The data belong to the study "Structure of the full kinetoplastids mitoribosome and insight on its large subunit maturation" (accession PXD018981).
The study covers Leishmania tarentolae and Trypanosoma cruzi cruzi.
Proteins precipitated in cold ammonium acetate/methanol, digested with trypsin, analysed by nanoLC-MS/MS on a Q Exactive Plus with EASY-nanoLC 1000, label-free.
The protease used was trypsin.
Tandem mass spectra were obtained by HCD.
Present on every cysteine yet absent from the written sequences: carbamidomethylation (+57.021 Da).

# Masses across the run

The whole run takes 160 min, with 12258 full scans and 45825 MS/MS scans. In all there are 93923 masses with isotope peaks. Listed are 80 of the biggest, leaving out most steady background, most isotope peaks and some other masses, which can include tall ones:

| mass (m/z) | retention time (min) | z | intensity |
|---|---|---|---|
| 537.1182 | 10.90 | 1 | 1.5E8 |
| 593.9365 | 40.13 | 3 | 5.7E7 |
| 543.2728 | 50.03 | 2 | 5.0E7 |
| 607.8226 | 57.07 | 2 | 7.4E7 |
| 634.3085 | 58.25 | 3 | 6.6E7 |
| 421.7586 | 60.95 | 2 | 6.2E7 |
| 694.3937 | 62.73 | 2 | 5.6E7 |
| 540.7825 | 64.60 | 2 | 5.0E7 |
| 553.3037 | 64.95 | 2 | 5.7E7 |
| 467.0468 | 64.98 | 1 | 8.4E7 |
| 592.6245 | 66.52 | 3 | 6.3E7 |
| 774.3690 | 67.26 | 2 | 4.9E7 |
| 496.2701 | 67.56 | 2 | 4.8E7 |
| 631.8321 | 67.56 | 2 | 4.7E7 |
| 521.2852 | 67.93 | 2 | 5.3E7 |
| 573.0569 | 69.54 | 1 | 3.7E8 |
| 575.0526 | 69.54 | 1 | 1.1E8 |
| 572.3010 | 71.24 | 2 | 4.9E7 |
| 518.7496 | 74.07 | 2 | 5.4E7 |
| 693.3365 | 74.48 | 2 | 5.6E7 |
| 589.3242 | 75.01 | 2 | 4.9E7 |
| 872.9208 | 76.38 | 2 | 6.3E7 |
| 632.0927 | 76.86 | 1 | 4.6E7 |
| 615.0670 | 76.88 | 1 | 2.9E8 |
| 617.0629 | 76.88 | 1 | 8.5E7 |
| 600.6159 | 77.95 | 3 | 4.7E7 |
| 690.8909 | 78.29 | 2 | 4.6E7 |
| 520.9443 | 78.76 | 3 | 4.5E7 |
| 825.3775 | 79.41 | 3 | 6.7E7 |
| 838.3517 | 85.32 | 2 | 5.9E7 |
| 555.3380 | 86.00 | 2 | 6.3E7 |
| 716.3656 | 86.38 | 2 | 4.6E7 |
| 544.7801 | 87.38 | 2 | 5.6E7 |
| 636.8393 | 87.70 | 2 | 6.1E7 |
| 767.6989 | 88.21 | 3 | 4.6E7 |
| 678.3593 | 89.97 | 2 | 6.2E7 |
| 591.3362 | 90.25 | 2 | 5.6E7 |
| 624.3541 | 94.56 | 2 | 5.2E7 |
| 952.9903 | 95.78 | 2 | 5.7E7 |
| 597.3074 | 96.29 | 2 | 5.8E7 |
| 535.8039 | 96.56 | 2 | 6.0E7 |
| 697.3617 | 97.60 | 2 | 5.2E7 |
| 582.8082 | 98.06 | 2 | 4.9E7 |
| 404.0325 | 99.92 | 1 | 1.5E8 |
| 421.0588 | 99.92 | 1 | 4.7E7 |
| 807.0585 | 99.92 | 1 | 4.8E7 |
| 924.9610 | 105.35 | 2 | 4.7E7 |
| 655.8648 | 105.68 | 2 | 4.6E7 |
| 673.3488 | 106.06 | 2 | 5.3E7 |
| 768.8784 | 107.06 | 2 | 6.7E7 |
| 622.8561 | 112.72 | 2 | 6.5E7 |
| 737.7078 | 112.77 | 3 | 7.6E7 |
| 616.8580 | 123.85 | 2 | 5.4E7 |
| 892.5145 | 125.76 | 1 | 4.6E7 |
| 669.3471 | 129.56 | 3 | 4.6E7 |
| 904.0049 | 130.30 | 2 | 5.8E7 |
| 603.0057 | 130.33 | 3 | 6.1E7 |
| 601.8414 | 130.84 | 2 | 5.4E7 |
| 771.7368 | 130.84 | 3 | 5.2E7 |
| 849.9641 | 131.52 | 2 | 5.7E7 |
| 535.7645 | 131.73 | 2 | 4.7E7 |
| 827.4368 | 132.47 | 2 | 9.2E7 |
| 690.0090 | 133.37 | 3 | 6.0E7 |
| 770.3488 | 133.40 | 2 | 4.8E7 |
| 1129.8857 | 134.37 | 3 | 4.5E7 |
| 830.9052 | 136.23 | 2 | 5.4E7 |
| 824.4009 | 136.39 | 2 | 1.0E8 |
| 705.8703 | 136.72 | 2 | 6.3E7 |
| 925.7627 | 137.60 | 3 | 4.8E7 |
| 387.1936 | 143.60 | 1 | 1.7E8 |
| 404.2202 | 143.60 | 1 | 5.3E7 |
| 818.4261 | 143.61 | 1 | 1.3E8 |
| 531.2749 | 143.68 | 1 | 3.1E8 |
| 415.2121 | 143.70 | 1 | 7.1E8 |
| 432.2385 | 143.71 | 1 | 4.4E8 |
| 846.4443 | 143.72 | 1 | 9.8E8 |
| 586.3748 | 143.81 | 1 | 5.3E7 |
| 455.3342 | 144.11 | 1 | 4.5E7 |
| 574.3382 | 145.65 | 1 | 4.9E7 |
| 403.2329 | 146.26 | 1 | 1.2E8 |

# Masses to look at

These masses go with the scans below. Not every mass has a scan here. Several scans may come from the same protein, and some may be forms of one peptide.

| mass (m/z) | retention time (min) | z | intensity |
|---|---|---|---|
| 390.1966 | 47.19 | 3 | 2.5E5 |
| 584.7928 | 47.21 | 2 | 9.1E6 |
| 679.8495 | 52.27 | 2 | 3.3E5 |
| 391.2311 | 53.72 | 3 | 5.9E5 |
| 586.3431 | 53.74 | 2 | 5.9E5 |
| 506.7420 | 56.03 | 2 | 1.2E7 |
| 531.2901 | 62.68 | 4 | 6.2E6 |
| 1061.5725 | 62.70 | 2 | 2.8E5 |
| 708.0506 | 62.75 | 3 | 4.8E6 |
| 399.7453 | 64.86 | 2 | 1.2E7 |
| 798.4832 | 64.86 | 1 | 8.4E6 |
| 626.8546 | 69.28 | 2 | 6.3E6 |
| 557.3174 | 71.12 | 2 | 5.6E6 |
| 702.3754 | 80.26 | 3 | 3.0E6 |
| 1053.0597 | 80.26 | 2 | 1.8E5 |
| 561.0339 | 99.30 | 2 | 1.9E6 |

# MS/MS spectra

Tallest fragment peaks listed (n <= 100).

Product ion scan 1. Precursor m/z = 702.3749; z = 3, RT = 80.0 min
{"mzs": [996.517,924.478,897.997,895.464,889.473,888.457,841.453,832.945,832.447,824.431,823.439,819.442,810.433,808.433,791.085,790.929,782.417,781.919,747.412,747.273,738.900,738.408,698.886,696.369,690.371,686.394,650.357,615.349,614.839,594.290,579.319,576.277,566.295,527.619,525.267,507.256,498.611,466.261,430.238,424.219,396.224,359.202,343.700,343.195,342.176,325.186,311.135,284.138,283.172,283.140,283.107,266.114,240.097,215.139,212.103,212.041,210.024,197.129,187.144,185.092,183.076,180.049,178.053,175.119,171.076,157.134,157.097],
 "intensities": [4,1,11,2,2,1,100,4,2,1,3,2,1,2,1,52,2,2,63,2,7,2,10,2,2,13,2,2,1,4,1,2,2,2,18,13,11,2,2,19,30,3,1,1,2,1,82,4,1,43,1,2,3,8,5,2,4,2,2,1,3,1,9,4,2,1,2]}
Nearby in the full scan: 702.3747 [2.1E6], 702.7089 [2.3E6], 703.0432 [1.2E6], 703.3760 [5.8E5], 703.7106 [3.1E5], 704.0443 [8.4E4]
Call: (-17.03)-QAGAITSPPAALRSDAGKAPSR
Reliability: 99%
Interpreted peaks: 841.453 [y17 2+], 311.135 [b4], 747.412 [y15 2+], 790.929 [y16 2+], 283.140 [a4], 396.224 [a5], 424.219 [b5], 525.267 [b6], 507.256 [b6-H2O], 686.394 [y7], 897.997 [y18 2+], 698.886 [y14 2+], 215.139 [internal IT], 738.900 [y15-NH3 2+], 212.103 [a3], 594.290 [b7-H2O], 832.945 [y17-NH3 2+], 175.119 [y1], 183.076 [b2], 359.202 [y3], 240.097 [b3], 832.447 [y17-H2O 2+], 782.417 [y16-NH3 2+], 430.238 [y4], 696.369 [parent-H2O 3+], 187.144 [internal IT-CO], 197.129 [internal IT-H2O], 157.097 [internal SP-CO], 342.176 [y3-NH3], 615.349 [y6], 738.408 [y15-H2O 2+], 889.473 [y18-NH3 2+], 690.371 [y14-NH3 2+], 781.919 [y16-H2O 2+], 650.357 [y13 2+], 888.457 [y9], 579.319 [y11 2+], 343.700 [y7 2+], 185.092 [internal SP], 614.839 [y12 2+], 343.195 [internal GAIT]

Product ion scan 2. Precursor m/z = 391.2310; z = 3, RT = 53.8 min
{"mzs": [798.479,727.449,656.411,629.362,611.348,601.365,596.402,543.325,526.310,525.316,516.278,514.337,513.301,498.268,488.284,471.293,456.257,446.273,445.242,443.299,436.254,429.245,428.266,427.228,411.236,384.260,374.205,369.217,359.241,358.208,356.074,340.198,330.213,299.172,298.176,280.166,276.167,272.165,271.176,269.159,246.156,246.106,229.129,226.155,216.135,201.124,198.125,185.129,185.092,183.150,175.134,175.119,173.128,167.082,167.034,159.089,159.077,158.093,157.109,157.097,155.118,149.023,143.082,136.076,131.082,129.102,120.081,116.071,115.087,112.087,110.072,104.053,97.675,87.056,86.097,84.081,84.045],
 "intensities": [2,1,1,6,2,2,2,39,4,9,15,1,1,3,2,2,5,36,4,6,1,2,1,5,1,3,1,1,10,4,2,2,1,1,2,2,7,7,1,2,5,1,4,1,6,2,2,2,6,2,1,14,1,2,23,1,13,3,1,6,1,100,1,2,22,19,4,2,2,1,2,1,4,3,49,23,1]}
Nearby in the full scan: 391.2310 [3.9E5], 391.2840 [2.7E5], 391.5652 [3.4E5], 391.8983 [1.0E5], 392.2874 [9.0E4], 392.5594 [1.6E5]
Call: SASKAALPSLAR
Reliability: 99%
Interpreted peaks: 86.097 [immonium L/I], 543.325 [y5], 446.273 [y4], 84.081 [immonium K-NH3], 131.082 [a2], 516.278 [b6], 175.119 [y1], 159.077 [b2], 359.241 [y3], 525.316 [y5-H2O], 272.165 [y5 2+], 629.362 [b7], 157.097 [internal PS-CO], 185.092 [internal PS], 216.135 [internal SK], 246.156 [y2], 427.228 [b5-H2O], 445.242 [b5], 229.129 [y2-NH3], 358.208 [internal ASKA], 498.268 [b6-H2O], 158.093 [y1-NH3], 384.260 [internal KAAL], 115.087 [internal AA-CO], 201.124 [internal SL], 298.176 [internal LPS], 280.166 [internal LPS-H2O], 167.082 [internal PS-H2O], 185.129 [internal AL], 198.125 [internal SK-H2O], 601.365 [a7], 798.479 [y8], 611.348 [b7-H2O], 488.284 [a6], 429.245 [y4-NH3], 157.109 [y1-H2O], 112.087 [immonium R-NH3], 374.205 [b4], 369.217 [internal ALPS], 656.411 [y6], 271.176 [internal KAA], 143.082 [internal AA], 173.128 [internal SL-CO], 246.106 [b3], 727.449 [y7], 428.266 [y4-H2O]

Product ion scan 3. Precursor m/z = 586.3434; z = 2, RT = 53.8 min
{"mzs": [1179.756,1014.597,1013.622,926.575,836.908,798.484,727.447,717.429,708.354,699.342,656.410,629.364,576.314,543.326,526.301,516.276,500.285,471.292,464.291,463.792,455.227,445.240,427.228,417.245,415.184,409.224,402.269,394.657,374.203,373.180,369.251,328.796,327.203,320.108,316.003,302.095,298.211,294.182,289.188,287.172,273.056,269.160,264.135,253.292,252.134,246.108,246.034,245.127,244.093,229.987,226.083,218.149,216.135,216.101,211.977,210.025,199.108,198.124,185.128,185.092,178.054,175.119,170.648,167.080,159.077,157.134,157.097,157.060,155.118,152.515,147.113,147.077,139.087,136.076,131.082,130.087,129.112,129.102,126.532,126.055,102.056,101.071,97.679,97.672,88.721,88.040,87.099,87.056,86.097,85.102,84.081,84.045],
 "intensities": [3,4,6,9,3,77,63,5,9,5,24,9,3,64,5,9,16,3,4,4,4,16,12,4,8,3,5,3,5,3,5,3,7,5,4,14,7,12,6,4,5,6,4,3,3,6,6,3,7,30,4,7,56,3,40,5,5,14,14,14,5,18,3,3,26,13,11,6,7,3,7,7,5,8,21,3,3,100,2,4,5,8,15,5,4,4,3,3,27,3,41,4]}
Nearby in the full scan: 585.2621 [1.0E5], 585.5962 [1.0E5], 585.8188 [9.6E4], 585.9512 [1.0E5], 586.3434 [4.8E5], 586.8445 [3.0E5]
Same neutral mass as scan 2, in a different charge state and at about the same time. Recurring here: that scan's b5, b6, b7, y1, y5, y6, y7 and y8.
Call: SASKAALPSLAR
Reliability: 99%
Interpreted peaks: 798.484 [y8], 543.326 [y5], 727.447 [y7], 84.081 [immonium K-NH3], 86.097 [immonium L/I], 159.077 [b2], 656.410 [y6], 131.082 [a2], 175.119 [y1], 445.240 [b5], 427.228 [b5-H2O], 629.364 [b7], 516.276 [b6], 926.575 [y9], 269.160 [internal ASK-H2O], 246.108 [b3], 526.301 [y5-NH3], 374.203 [b4], 287.172 [internal ASK], 417.245 [a5], 464.291 [y9 2+ isotope], 463.792 [y9 2+], 129.112 [immonium R], 87.099 [immonium L/I isotope]

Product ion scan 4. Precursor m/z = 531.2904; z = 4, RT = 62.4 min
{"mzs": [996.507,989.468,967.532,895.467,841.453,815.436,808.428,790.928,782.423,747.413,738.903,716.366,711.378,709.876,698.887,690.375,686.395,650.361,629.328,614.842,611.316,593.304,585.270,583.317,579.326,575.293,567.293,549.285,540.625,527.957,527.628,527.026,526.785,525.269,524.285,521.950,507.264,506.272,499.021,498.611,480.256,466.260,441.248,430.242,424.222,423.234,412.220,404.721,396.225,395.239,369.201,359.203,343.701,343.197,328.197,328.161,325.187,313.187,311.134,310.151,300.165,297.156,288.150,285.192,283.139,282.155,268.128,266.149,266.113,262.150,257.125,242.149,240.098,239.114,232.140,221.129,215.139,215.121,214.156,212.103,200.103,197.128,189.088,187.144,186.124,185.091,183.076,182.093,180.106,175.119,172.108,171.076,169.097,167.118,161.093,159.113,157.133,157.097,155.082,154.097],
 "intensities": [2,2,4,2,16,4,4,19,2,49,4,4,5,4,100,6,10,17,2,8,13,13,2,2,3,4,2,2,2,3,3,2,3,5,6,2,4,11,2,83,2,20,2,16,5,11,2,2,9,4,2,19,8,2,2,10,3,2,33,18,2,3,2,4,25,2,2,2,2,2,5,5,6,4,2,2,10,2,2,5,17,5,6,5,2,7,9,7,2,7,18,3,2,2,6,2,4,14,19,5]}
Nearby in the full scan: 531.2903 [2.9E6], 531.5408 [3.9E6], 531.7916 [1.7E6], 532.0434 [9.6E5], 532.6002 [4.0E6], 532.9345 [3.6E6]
Relative to scan 1, this peptide measures about 17.03 Da heavier. Shared peaks include scan 1's y7 2+, y11 2+, y12 2+, y13 2+, y14 2+, y15 2+, y16 2+ and y17 2+. Moved by the same mass: scan 1's b2 to 200.103, b3 to 257.125, b4 to 328.161, b5 to 441.248.
Call: QAGAITSPPAALRSDAGKAPSR
Reliability: 99%
Interpreted peaks: 698.887 [y14 2+], 498.611 [y15 3+], 747.413 [y15 2+], 311.134 [b4-NH3], 466.260 [y14 3+], 359.203 [y3], 790.928 [y16 2+], 172.108 [a2], 310.151 [b4-H2O], 200.103 [b2], 650.361 [y13 2+], 841.453 [y17 2+], 430.242 [y4], 157.097 [internal SP-CO], 611.316 [b7-H2O], 423.234 [b5-H2O], 328.161 [b4], 686.395 [y7], 215.139 [internal IT], 183.076 [b2-NH3], 343.701 [y7 2+], 614.842 [y12 2+], 185.091 [internal SP], 175.119 [y1], 182.093 [b2-H2O], 524.285 [b6-H2O], 690.375 [y14-NH3 2+], 189.088 [internal TS], 161.093 [internal TS-CO], 240.098 [b3-NH3], 257.125 [b3], 242.149 [internal GAI], 424.222 [b5-NH3], 197.128 [internal IT-H2O], 187.144 [internal IT-CO], 525.269 [b6-NH3], 738.903 [y15-NH3 2+], 709.876 [b15-H2O 2+], 239.114 [b3-H2O], 579.326 [y11 2+], 171.076 [internal TS-H2O], 527.957 [y16 3+ isotope], 526.785 [parent-H2O 4+], 527.628 [y16 3+], 441.248 [b5], 180.106 [y3 2+], 629.328 [b7], 262.150 [y2], 313.187 [internal AGAI], 782.423 [y16-NH3 2+], 186.124 [internal GK], 343.197 [internal GAIT], 266.149 [internal PPA], 300.165 [a4], 169.097 [internal PA], 328.197 [internal AGKA]

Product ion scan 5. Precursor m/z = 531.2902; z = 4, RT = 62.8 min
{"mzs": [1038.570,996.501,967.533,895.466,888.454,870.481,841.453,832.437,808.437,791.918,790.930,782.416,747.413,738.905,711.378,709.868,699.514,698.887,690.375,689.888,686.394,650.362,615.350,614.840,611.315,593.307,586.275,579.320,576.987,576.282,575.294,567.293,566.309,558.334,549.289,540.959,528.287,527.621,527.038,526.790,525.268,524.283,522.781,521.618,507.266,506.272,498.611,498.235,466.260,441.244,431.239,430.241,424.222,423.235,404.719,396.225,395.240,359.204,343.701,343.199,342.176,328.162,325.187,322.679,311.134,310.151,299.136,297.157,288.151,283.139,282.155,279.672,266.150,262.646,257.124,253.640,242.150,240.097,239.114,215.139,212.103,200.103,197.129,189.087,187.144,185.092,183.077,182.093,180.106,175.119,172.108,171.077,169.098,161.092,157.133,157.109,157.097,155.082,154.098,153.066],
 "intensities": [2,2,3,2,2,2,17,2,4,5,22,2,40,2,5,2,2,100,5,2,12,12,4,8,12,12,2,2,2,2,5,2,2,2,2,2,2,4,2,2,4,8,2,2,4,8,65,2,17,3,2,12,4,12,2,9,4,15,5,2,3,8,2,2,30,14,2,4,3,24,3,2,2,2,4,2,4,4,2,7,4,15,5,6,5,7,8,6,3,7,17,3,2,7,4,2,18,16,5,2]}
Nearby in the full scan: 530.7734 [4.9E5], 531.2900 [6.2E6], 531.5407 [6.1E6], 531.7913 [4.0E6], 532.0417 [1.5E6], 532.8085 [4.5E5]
The same precursor as scan 4 and at about the same time. Shared peaks include scan 4's y13 2+, y14 2+, y14 3+, y15 2+, y15 3+, y16 2+, y16 3+ and y17 2+.
Call: QAGAITSPPAALRSDAGKAPSR
Reliability: 99%
Interpreted peaks: 698.887 [y14 2+], 498.611 [y15 3+], 747.413 [y15 2+], 311.134 [b4-NH3], 790.930 [y16 2+], 157.097 [internal SP-CO], 172.108 [a2], 466.260 [y14 3+], 841.453 [y17 2+], 200.103 [b2], 359.204 [y3], 310.151 [b4-H2O], 430.241 [y4], 650.362 [y13 2+], 611.315 [b7-H2O], 686.394 [y7], 423.235 [b5-H2O], 183.077 [b2-NH3], 328.162 [b4], 614.840 [y12 2+], 524.283 [b6-H2O], 175.119 [y1], 185.092 [internal SP], 161.092 [internal TS-CO], 215.139 [internal IT], 189.087 [internal TS], 182.093 [b2-H2O], 187.144 [internal IT-CO], 197.129 [internal IT-H2O], 690.375 [y14-NH3 2+], 343.701 [y7 2+], 424.222 [b5-NH3], 527.621 [y16 3+], 525.268 [b6-NH3], 240.097 [b3-NH3], 257.124 [b3], 242.150 [internal GAI], 441.244 [b5], 171.077 [internal TS-H2O], 342.176 [y3-NH3], 180.106 [y3 2+], 266.150 [internal PPA], 239.114 [b3-H2O], 689.888 [y14-H2O 2+], 579.320 [y11 2+], 709.868 [b15-H2O 2+], 888.454 [y9], 738.905 [y15-NH3 2+], 526.790 [parent-H2O 4+], 782.416 [y16-NH3 2+], 169.098 [internal PA], 522.781 [y10 2+], 157.109 [y1-H2O], 343.199 [internal GAIT], 279.672 [y5 2+], 527.038 [parent-NH3 4+], 558.334 [y5]

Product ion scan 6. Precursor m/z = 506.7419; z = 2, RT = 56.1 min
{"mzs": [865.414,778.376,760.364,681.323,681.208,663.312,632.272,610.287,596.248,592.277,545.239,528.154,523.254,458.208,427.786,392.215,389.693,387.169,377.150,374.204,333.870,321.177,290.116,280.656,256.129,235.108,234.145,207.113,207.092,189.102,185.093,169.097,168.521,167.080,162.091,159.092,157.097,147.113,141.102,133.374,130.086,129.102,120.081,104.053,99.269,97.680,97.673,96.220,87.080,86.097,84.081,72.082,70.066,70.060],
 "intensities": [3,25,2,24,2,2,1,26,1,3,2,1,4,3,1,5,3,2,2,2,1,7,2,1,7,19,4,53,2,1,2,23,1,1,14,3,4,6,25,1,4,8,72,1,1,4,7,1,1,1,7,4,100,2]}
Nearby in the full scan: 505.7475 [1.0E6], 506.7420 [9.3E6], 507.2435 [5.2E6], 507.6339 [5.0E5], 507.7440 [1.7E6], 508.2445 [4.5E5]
Call: FSPASMASSK
Reliability: 99%
Interpreted peaks: 70.066 [immonium P], 120.081 [immonium F], 207.113 [a2], 610.287 [y6], 141.102 [internal PA-CO], 778.376 [y8], 681.323 [y7], 169.097 [internal PA], 235.108 [b2], 129.102 [y1-H2O], 321.177 [y3], 84.081 [immonium K-NH3], 256.129 [internal SPA], 147.113 [y1], 392.215 [y4], 234.145 [y2], 523.254 [y5], 157.097 [internal SP-CO], 130.086 [y1-NH3], 458.208 [internal PASMA], 389.693 [y8 2+], 865.414 [y9], 592.277 [y6-H2O], 545.239 [internal PASMAS], 290.116 [internal ASM], 387.169 [internal PASM], 185.093 [internal SP], 663.312 [y7-H2O], 377.150 [internal SMAS], 760.364 [y8-H2O], 374.204 [y4-H2O], 167.080 [internal SP-H2O], 104.053 [immonium M]

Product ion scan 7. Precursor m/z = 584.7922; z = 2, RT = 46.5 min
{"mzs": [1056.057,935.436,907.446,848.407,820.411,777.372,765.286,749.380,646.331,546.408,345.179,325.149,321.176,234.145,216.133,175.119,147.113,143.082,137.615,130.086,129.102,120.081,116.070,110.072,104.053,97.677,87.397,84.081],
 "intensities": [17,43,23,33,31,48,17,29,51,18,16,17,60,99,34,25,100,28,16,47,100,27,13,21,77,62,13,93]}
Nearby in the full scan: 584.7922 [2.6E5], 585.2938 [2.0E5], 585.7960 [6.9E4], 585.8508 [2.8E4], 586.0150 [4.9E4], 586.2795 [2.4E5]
Compared with scan 6, this peptide measures about 156.10 Da heavier. Recurring here: scan 6's y1, y2 and y3.
Call: RFSPASMASSK
Reliability: 99%
Interpreted peaks: 147.113 [y1], 129.102 [y1-H2O], 234.145 [y2], 84.081 [immonium K-NH3], 104.053 [immonium M], 321.176 [y3], 646.331 [b6], 777.372 [b7], 130.086 [y1-NH3], 935.436 [b9], 216.133 [y2-H2O], 848.407 [b8], 820.411 [a8], 749.380 [a7], 120.081 [immonium F], 907.446 [a9]

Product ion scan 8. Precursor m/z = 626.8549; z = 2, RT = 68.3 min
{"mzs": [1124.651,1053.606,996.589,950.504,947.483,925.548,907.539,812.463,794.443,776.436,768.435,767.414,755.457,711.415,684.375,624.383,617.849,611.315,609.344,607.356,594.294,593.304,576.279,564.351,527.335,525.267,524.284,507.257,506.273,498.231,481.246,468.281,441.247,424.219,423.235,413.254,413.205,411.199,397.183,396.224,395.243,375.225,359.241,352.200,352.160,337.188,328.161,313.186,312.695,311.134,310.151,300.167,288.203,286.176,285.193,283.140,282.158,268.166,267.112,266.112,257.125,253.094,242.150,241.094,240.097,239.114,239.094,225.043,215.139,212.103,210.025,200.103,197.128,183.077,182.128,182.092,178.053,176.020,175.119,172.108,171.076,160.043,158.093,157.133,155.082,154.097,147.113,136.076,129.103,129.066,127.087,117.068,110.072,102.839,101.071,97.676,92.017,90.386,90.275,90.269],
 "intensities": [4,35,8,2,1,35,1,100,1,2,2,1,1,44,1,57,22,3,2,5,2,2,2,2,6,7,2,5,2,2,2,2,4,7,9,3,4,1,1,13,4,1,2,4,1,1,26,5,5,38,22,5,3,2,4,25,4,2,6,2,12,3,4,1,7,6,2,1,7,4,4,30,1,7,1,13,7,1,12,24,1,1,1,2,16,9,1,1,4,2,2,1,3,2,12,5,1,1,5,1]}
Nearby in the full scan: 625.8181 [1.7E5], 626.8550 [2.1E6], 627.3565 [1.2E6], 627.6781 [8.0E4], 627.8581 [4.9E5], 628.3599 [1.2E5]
Relative to scan 5, this peptide measures about 869.44 Da lighter. Recurring here: scan 5's b2, b3, b4, b5 and y1. Moved by the same mass, divided by the ion's charge: scan 5's y15 2+ to 312.695 (y6 2+ here).
Call: QAGAITSPPAALR
Reliability: 99%
Interpreted peaks: 812.463 [y8], 624.383 [y6], 711.415 [y7], 311.134 [b4-NH3], 925.548 [y9], 1053.606 [y11], 200.103 [b2], 328.161 [b4], 172.108 [a2], 310.151 [b4-H2O], 617.849 [parent-H2O 2+], 182.092 [b2-H2O], 101.071 [a1], 175.119 [y1], 257.125 [b3], 423.235 [b5-H2O], 996.589 [y10], 424.219 [b5-NH3], 183.077 [b2-NH3], 525.267 [b6-NH3], 215.139 [internal IT], 240.097 [b3-NH3], 527.335 [y5], 239.114 [b3-H2O], 607.356 [y6-NH3], 312.695 [y6 2+], 300.167 [a4], 313.186 [internal AGAI], 1124.651 [y12], 441.247 [b5], 242.150 [internal GAI], 611.315 [b7-H2O], 413.254 [y4-NH3], 288.203 [y2], 129.066 [internal AG], 524.284 [b6-H2O], 359.241 [y3], 268.166 [internal AIT-H2O], 286.176 [internal AIT], 158.093 [y1-NH3], 337.188 [internal PPAA], 197.128 [internal IT-H2O], 907.539 [y9-H2O]

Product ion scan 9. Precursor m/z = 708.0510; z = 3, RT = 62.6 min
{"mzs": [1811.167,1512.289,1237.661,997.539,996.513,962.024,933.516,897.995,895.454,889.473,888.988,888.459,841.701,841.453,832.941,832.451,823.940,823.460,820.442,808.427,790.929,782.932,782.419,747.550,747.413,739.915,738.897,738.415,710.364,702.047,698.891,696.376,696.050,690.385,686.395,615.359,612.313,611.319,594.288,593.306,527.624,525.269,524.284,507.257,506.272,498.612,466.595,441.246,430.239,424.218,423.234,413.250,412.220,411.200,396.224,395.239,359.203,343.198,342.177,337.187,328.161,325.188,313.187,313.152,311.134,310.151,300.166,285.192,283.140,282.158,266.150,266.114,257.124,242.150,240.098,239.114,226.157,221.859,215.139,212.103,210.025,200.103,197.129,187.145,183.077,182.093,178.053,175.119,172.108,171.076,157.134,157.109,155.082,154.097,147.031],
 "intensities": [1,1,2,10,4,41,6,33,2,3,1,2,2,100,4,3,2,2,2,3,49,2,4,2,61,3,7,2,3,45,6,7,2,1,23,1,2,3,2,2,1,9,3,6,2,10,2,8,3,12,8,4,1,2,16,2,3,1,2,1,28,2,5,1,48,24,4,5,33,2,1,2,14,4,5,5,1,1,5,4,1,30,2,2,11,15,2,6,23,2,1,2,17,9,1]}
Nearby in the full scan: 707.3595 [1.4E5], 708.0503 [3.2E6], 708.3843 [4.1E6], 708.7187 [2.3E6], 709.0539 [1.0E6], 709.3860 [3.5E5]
The same neutral mass as scan 5, at another charge and at about the same time. The peaks in common include that scan's y3, y4, y7, y9, y14 2+, y15 2+, y16 2+ and y17 2+.
Call: QAGAITSPPAALRSDAGKAPSR
Reliability: 99%
Interpreted peaks: 841.453 [y17 2+], 747.413 [y15 2+], 790.929 [y16 2+], 311.134 [b4-NH3], 702.047 [parent-H2O 3+], 962.024 [y20 2+], 897.995 [y18 2+], 200.103 [b2], 328.161 [b4], 310.151 [b4-H2O], 172.108 [a2], 686.395 [y7], 182.093 [b2-H2O], 257.124 [b3], 424.218 [b5-NH3], 183.077 [b2-NH3], 997.539 [y21 2+], 525.269 [b6-NH3], 441.246 [b5], 423.234 [b5-H2O], 738.897 [y15-NH3 2+], 698.891 [y14 2+], 933.516 [y19 2+], 175.119 [y1], 239.114 [b3-H2O], 313.187 [internal AGAI], 215.139 [internal IT], 240.098 [b3-NH3], 413.250 [a5], 832.941 [y17-NH3 2+], 242.150 [internal GAI], 782.419 [y16-NH3 2+], 300.166 [a4], 524.284 [b6-H2O], 359.203 [y3], 611.319 [b7-H2O], 832.451 [y17-H2O 2+], 430.239 [y4], 710.364 [b15-NH3 2+], 889.473 [y18-NH3 2+], 187.145 [internal IT-CO], 888.459 [y9], 197.129 [internal IT-H2O], 738.415 [y15-H2O 2+], 157.109 [y1-H2O], 342.177 [y3-NH3], 343.198 [internal GAIT], 888.988 [y18-H2O 2+], 615.359 [y6], 266.150 [internal PPA], 337.187 [internal PPAA]

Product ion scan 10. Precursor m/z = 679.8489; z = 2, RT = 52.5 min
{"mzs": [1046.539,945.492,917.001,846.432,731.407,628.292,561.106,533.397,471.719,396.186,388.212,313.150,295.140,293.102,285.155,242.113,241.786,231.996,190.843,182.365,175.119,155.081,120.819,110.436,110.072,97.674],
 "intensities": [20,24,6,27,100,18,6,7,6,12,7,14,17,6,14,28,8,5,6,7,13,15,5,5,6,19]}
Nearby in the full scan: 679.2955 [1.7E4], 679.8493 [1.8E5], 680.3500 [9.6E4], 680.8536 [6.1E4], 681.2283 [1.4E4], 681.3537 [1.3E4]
Call: PGSATVDPSTATVR
Reliability: 99%
Interpreted peaks: 731.407 [y7], 242.113 [b3], 846.432 [y8], 945.492 [y9], 1046.539 [y10], 628.292 [b7], 295.140 [b4-H2O], 155.081 [b2], 313.150 [b4], 285.155 [a4], 175.119 [y1], 396.186 [b5-H2O]

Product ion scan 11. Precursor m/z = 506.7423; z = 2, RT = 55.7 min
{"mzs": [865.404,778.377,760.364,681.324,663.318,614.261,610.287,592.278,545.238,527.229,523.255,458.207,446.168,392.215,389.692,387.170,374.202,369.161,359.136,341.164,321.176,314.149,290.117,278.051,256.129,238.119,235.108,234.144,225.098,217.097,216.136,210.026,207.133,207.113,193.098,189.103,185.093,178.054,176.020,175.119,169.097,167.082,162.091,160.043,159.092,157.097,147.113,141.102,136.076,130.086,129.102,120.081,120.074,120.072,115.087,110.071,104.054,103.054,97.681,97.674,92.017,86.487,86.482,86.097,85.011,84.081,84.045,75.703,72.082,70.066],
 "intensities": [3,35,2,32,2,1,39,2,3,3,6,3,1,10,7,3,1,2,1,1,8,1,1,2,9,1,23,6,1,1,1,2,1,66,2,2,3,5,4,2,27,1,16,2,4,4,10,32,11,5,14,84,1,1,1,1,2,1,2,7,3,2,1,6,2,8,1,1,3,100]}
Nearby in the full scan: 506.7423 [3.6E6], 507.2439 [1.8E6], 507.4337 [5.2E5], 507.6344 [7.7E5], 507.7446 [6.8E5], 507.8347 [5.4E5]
Same precursor as scan 6 and at about the same time. Recurring here: that scan's y3, y4, y5, y6, y7, y8, y8 2+ and y9.
Call: FSPASMASSK
Reliability: 99%
Interpreted peaks: 70.066 [immonium P], 120.081 [immonium F], 207.113 [a2], 610.287 [y6], 778.377 [y8], 141.102 [internal PA-CO], 681.324 [y7], 169.097 [internal PA], 235.108 [b2], 129.102 [y1-H2O], 392.215 [y4], 147.113 [y1], 256.129 [internal SPA], 321.176 [y3], 84.081 [immonium K-NH3], 389.692 [y8 2+], 234.144 [y2], 523.255 [y5], 130.086 [y1-NH3], 157.097 [internal SP-CO], 458.207 [internal PASMA], 545.238 [internal PASMAS], 387.170 [internal PASM], 865.404 [y9], 185.093 [internal SP], 663.318 [y7-H2O], 760.364 [y8-H2O], 104.054 [immonium M], 592.278 [y6-H2O], 238.119 [internal SPA-H2O], 216.136 [y2-H2O], 167.082 [internal SP-H2O], 290.117 [internal ASM], 341.164 [y7 2+], 314.149 [b3-H2O], 374.202 [y4-H2O], 217.097 [b2-H2O]

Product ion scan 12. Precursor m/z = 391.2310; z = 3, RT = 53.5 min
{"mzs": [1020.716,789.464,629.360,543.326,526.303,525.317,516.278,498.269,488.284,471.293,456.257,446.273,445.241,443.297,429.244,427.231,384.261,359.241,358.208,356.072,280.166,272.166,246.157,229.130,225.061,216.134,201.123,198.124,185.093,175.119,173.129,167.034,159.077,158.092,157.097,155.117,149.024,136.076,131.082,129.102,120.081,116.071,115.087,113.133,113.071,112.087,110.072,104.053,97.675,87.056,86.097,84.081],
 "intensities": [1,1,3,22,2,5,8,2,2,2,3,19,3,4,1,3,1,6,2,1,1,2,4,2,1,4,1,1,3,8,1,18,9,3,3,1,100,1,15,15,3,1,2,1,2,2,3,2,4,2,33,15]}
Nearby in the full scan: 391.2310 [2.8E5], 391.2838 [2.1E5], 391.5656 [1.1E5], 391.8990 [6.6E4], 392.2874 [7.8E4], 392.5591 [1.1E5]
Same precursor as scan 2 and at about the same time. Recurring here: scan 2's b6, b7, y1, y2, y3, y4, y5 and y5 2+.
Call: SASKAALPSLAR
Reliability: 99%
Interpreted peaks: 86.097 [immonium L/I], 543.326 [y5], 446.273 [y4], 131.082 [a2], 84.081 [immonium K-NH3], 159.077 [b2], 175.119 [y1], 516.278 [b6], 359.241 [y3], 525.317 [y5-H2O], 216.134 [internal SK], 246.157 [y2], 427.231 [b5-H2O], 629.360 [b7], 185.093 [internal PS], 157.097 [internal PS-CO], 445.241 [b5], 158.092 [y1-NH3], 229.130 [y2-NH3], 526.303 [y5-NH3], 358.208 [internal ASKA], 112.087 [immonium R-NH3], 272.166 [y5 2+], 498.269 [b6-H2O], 488.284 [a6], 198.124 [internal SK-H2O], 429.244 [y4-NH3], 384.261 [internal KAAL], 173.129 [internal SL-CO], 201.123 [internal SL]

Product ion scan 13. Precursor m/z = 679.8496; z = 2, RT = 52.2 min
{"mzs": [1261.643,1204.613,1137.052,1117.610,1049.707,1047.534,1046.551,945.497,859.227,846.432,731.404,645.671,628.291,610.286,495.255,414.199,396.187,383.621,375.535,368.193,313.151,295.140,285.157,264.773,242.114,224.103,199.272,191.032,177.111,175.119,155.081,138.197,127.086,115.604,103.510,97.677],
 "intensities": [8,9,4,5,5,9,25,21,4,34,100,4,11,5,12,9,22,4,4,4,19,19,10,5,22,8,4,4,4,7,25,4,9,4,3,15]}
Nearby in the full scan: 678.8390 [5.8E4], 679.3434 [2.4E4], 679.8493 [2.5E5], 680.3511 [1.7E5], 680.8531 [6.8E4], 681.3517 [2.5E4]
Same precursor as scan 10 and at about the same time. Shared peaks include scan 10's b3, b4, b7, y1, y7, y8, y9 and y10.
Call: PGSATVDPSTATVR
Reliability: 99%
Interpreted peaks: 731.404 [y7], 846.432 [y8], 1046.551 [y10], 155.081 [b2], 396.187 [b5-H2O], 242.114 [b3], 945.497 [y9], 295.140 [b4-H2O], 313.151 [b4], 495.255 [b6-H2O], 628.291 [b7], 285.157 [a4], 1204.613 [y12], 414.199 [b5], 127.086 [a2], 224.103 [b3-H2O], 1261.643 [y13], 175.119 [y1], 610.286 [b7-H2O]

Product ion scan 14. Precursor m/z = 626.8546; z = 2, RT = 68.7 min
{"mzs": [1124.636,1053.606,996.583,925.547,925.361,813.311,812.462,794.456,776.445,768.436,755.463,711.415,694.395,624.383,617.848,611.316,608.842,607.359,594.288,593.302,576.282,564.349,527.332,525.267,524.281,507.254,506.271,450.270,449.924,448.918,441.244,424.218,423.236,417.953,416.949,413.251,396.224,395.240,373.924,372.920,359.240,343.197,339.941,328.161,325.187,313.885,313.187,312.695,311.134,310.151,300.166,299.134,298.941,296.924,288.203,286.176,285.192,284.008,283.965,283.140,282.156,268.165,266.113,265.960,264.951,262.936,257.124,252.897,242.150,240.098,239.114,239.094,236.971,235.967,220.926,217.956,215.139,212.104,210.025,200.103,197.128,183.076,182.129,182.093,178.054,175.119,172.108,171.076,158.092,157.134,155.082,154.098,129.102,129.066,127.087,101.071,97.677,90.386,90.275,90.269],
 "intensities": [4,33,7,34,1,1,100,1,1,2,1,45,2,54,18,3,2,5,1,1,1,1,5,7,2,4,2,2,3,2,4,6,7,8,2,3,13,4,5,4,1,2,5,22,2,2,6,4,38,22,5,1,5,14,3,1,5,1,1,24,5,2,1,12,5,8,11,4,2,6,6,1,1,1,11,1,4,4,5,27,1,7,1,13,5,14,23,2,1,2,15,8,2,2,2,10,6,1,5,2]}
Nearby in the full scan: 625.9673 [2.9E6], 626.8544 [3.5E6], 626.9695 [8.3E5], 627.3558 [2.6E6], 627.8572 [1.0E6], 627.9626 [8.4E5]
The same precursor as scan 8 and at about the same time. Shared peaks include scan 8's y6, y6 2+, y7, y8, y9, y10, y11 and y12.
Call: QAGAITSPPAALR
Reliability: 99%
Interpreted peaks: 812.462 [y8], 624.383 [y6], 711.415 [y7], 311.134 [b4-NH3], 925.547 [y9], 1053.606 [y11], 200.103 [b2], 172.108 [a2], 328.161 [b4], 310.151 [b4-H2O], 617.848 [parent-H2O 2+], 175.119 [y1], 182.093 [b2-H2O], 257.124 [b3], 101.071 [a1], 996.583 [y10], 423.236 [b5-H2O], 183.076 [b2-NH3], 525.267 [b6-NH3], 424.218 [b5-NH3], 240.098 [b3-NH3], 239.114 [b3-H2O], 313.187 [internal AGAI], 527.332 [y5], 607.359 [y6-NH3], 300.166 [a4], 215.139 [internal IT], 1124.636 [y12], 441.244 [b5], 312.695 [y6 2+], 413.251 [y4-NH3], 611.316 [b7-H2O], 288.203 [y2], 343.197 [internal GAIT], 129.066 [internal AG], 242.150 [internal GAI], 268.165 [internal AIT-H2O], 524.281 [b6-H2O], 450.270 [internal PPAAL], 158.092 [y1-NH3], 197.128 [internal IT-H2O], 359.240 [y3], 794.456 [y8-H2O], 286.176 [internal AIT]

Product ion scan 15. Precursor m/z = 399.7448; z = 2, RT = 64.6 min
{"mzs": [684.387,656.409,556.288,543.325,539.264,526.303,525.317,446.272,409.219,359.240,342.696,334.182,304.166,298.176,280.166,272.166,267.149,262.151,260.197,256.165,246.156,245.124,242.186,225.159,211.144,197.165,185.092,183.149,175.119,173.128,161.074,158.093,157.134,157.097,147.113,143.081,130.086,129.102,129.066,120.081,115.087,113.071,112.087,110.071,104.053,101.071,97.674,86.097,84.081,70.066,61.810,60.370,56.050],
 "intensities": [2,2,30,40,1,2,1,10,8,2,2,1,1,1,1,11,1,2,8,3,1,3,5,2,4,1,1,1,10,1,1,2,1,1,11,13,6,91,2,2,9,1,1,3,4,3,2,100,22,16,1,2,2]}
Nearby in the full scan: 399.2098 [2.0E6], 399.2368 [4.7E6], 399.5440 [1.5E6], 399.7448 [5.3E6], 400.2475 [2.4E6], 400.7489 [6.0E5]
Against scan 2, this peptide measures about 373.20 Da lighter. Recurring here: scan 2's y1, y2, y3, y4, y5, y5 2+ and y6. Shifted by that mass: that scan's b6 to 143.081 (b2 here), b7 to 256.165 (b3 here).
Call: AALPSLAR
Reliability: 95%
Interpreted peaks: 86.097 [immonium L/I], 543.325 [y5], 70.066 [immonium P], 143.081 [b2], 272.166 [y5 2+], 175.119 [y1], 446.272 [y4], 115.087 [a2], 211.144 [internal LP], 256.165 [b3], 359.240 [y3], 656.409 [y6], 158.093 [y1-NH3], 526.303 [y5-NH3], 185.092 [internal PS], 157.097 [internal PS-CO], 280.166 [internal LPS-H2O], 183.149 [internal LP-CO], 525.317 [y5-H2O], 298.176 [internal LPS], 246.156 [y2], 112.087 [immonium R-NH3]

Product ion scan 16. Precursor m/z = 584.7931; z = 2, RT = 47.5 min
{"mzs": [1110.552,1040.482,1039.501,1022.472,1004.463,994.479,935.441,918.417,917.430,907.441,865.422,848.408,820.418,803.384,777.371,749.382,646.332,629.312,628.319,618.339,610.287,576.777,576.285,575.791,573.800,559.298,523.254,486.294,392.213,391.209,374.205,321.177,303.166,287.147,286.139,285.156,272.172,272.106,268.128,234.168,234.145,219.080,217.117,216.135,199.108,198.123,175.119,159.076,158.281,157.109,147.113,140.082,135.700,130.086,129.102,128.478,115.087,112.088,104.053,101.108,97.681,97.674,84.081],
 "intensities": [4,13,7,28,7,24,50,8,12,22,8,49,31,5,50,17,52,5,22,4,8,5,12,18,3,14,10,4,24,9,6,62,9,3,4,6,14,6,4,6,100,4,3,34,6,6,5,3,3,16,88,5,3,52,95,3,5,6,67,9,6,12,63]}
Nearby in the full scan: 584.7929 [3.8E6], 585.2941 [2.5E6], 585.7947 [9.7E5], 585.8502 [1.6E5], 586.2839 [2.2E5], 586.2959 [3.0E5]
Same precursor as scan 7. Shared peaks include that scan's b6, b7, b8, b9, y1, y2 and y3.
Call: RFSPASMASSK
Reliability: 99%
Interpreted peaks: 234.145 [y2], 129.102 [y1-H2O], 147.113 [y1], 104.053 [immonium M], 84.081 [immonium K-NH3], 321.177 [y3], 130.086 [y1-NH3], 646.332 [b6], 777.371 [b7], 935.441 [b9], 848.408 [b8], 216.135 [y2-H2O], 820.418 [a8], 1022.472 [b10], 994.479 [a10], 392.213 [y4], 907.441 [a9], 628.319 [b6-H2O], 575.791 [parent-H2O 2+], 749.382 [a7], 559.298 [b5], 917.430 [b9-H2O], 576.285 [parent-NH3 2+], 523.254 [y5], 101.108 [immonium K], 303.166 [y3-H2O], 391.209 [b3], 610.287 [y6], 918.417 [b9-NH3], 1004.463 [b10-H2O], 112.088 [immonium R-NH3], 374.205 [y4-H2O], 618.339 [a6], 219.080 [internal SM], 217.117 [y2-NH3], 159.076 [internal AS], 287.147 [b2-NH3]

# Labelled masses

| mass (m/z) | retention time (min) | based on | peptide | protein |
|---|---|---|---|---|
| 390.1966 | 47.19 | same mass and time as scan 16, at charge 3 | RFSPASMASSK | Trichohyalin (A0A640KG94) |
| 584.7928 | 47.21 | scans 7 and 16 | RFSPASMASSK | Trichohyalin (A0A640KG94) |
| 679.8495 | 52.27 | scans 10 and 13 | PGSATVDPSTATVR | Trichohyalin (A0A640KG94) |
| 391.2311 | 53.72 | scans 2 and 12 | SASKAALPSLAR | Trichohyalin (A0A640KG94) |
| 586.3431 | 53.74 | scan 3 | SASKAALPSLAR | Trichohyalin (A0A640KG94) |
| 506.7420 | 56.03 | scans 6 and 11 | FSPASMASSK | Trichohyalin (A0A640KG94) |
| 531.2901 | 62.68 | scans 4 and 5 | QAGAITSPPAALRSDAGKAPSR | Trichohyalin (A0A640KG94) |
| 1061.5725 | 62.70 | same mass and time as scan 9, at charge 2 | QAGAITSPPAALRSDAGKAPSR | Trichohyalin (A0A640KG94) |
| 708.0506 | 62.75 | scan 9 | QAGAITSPPAALRSDAGKAPSR | Trichohyalin (A0A640KG94) |
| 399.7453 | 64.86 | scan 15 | AALPSLAR | Trichohyalin (A0A640KG94) |
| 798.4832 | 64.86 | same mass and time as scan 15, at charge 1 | AALPSLAR | Trichohyalin (A0A640KG94) |
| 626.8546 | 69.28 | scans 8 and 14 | QAGAITSPPAALR | Trichohyalin (A0A640KG94) |
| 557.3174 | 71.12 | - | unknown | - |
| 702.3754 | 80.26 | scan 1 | (-17.03)-QAGAITSPPAALRSDAGKAPSR | Trichohyalin (A0A640KG94) |
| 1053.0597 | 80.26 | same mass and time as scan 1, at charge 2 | (-17.03)-QAGAITSPPAALRSDAGKAPSR | Trichohyalin (A0A640KG94) |
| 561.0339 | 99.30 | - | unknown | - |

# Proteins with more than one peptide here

- Scans 1, 2, 3, 4, 5, 6, 7, 8, 9, 10, 11, 12, 13, 14, 15 and 16: 7 peptides of Trichohyalin (LtaPh_2210000, A0A640KG94). These scans cover residues 600-658 of its 678 residues.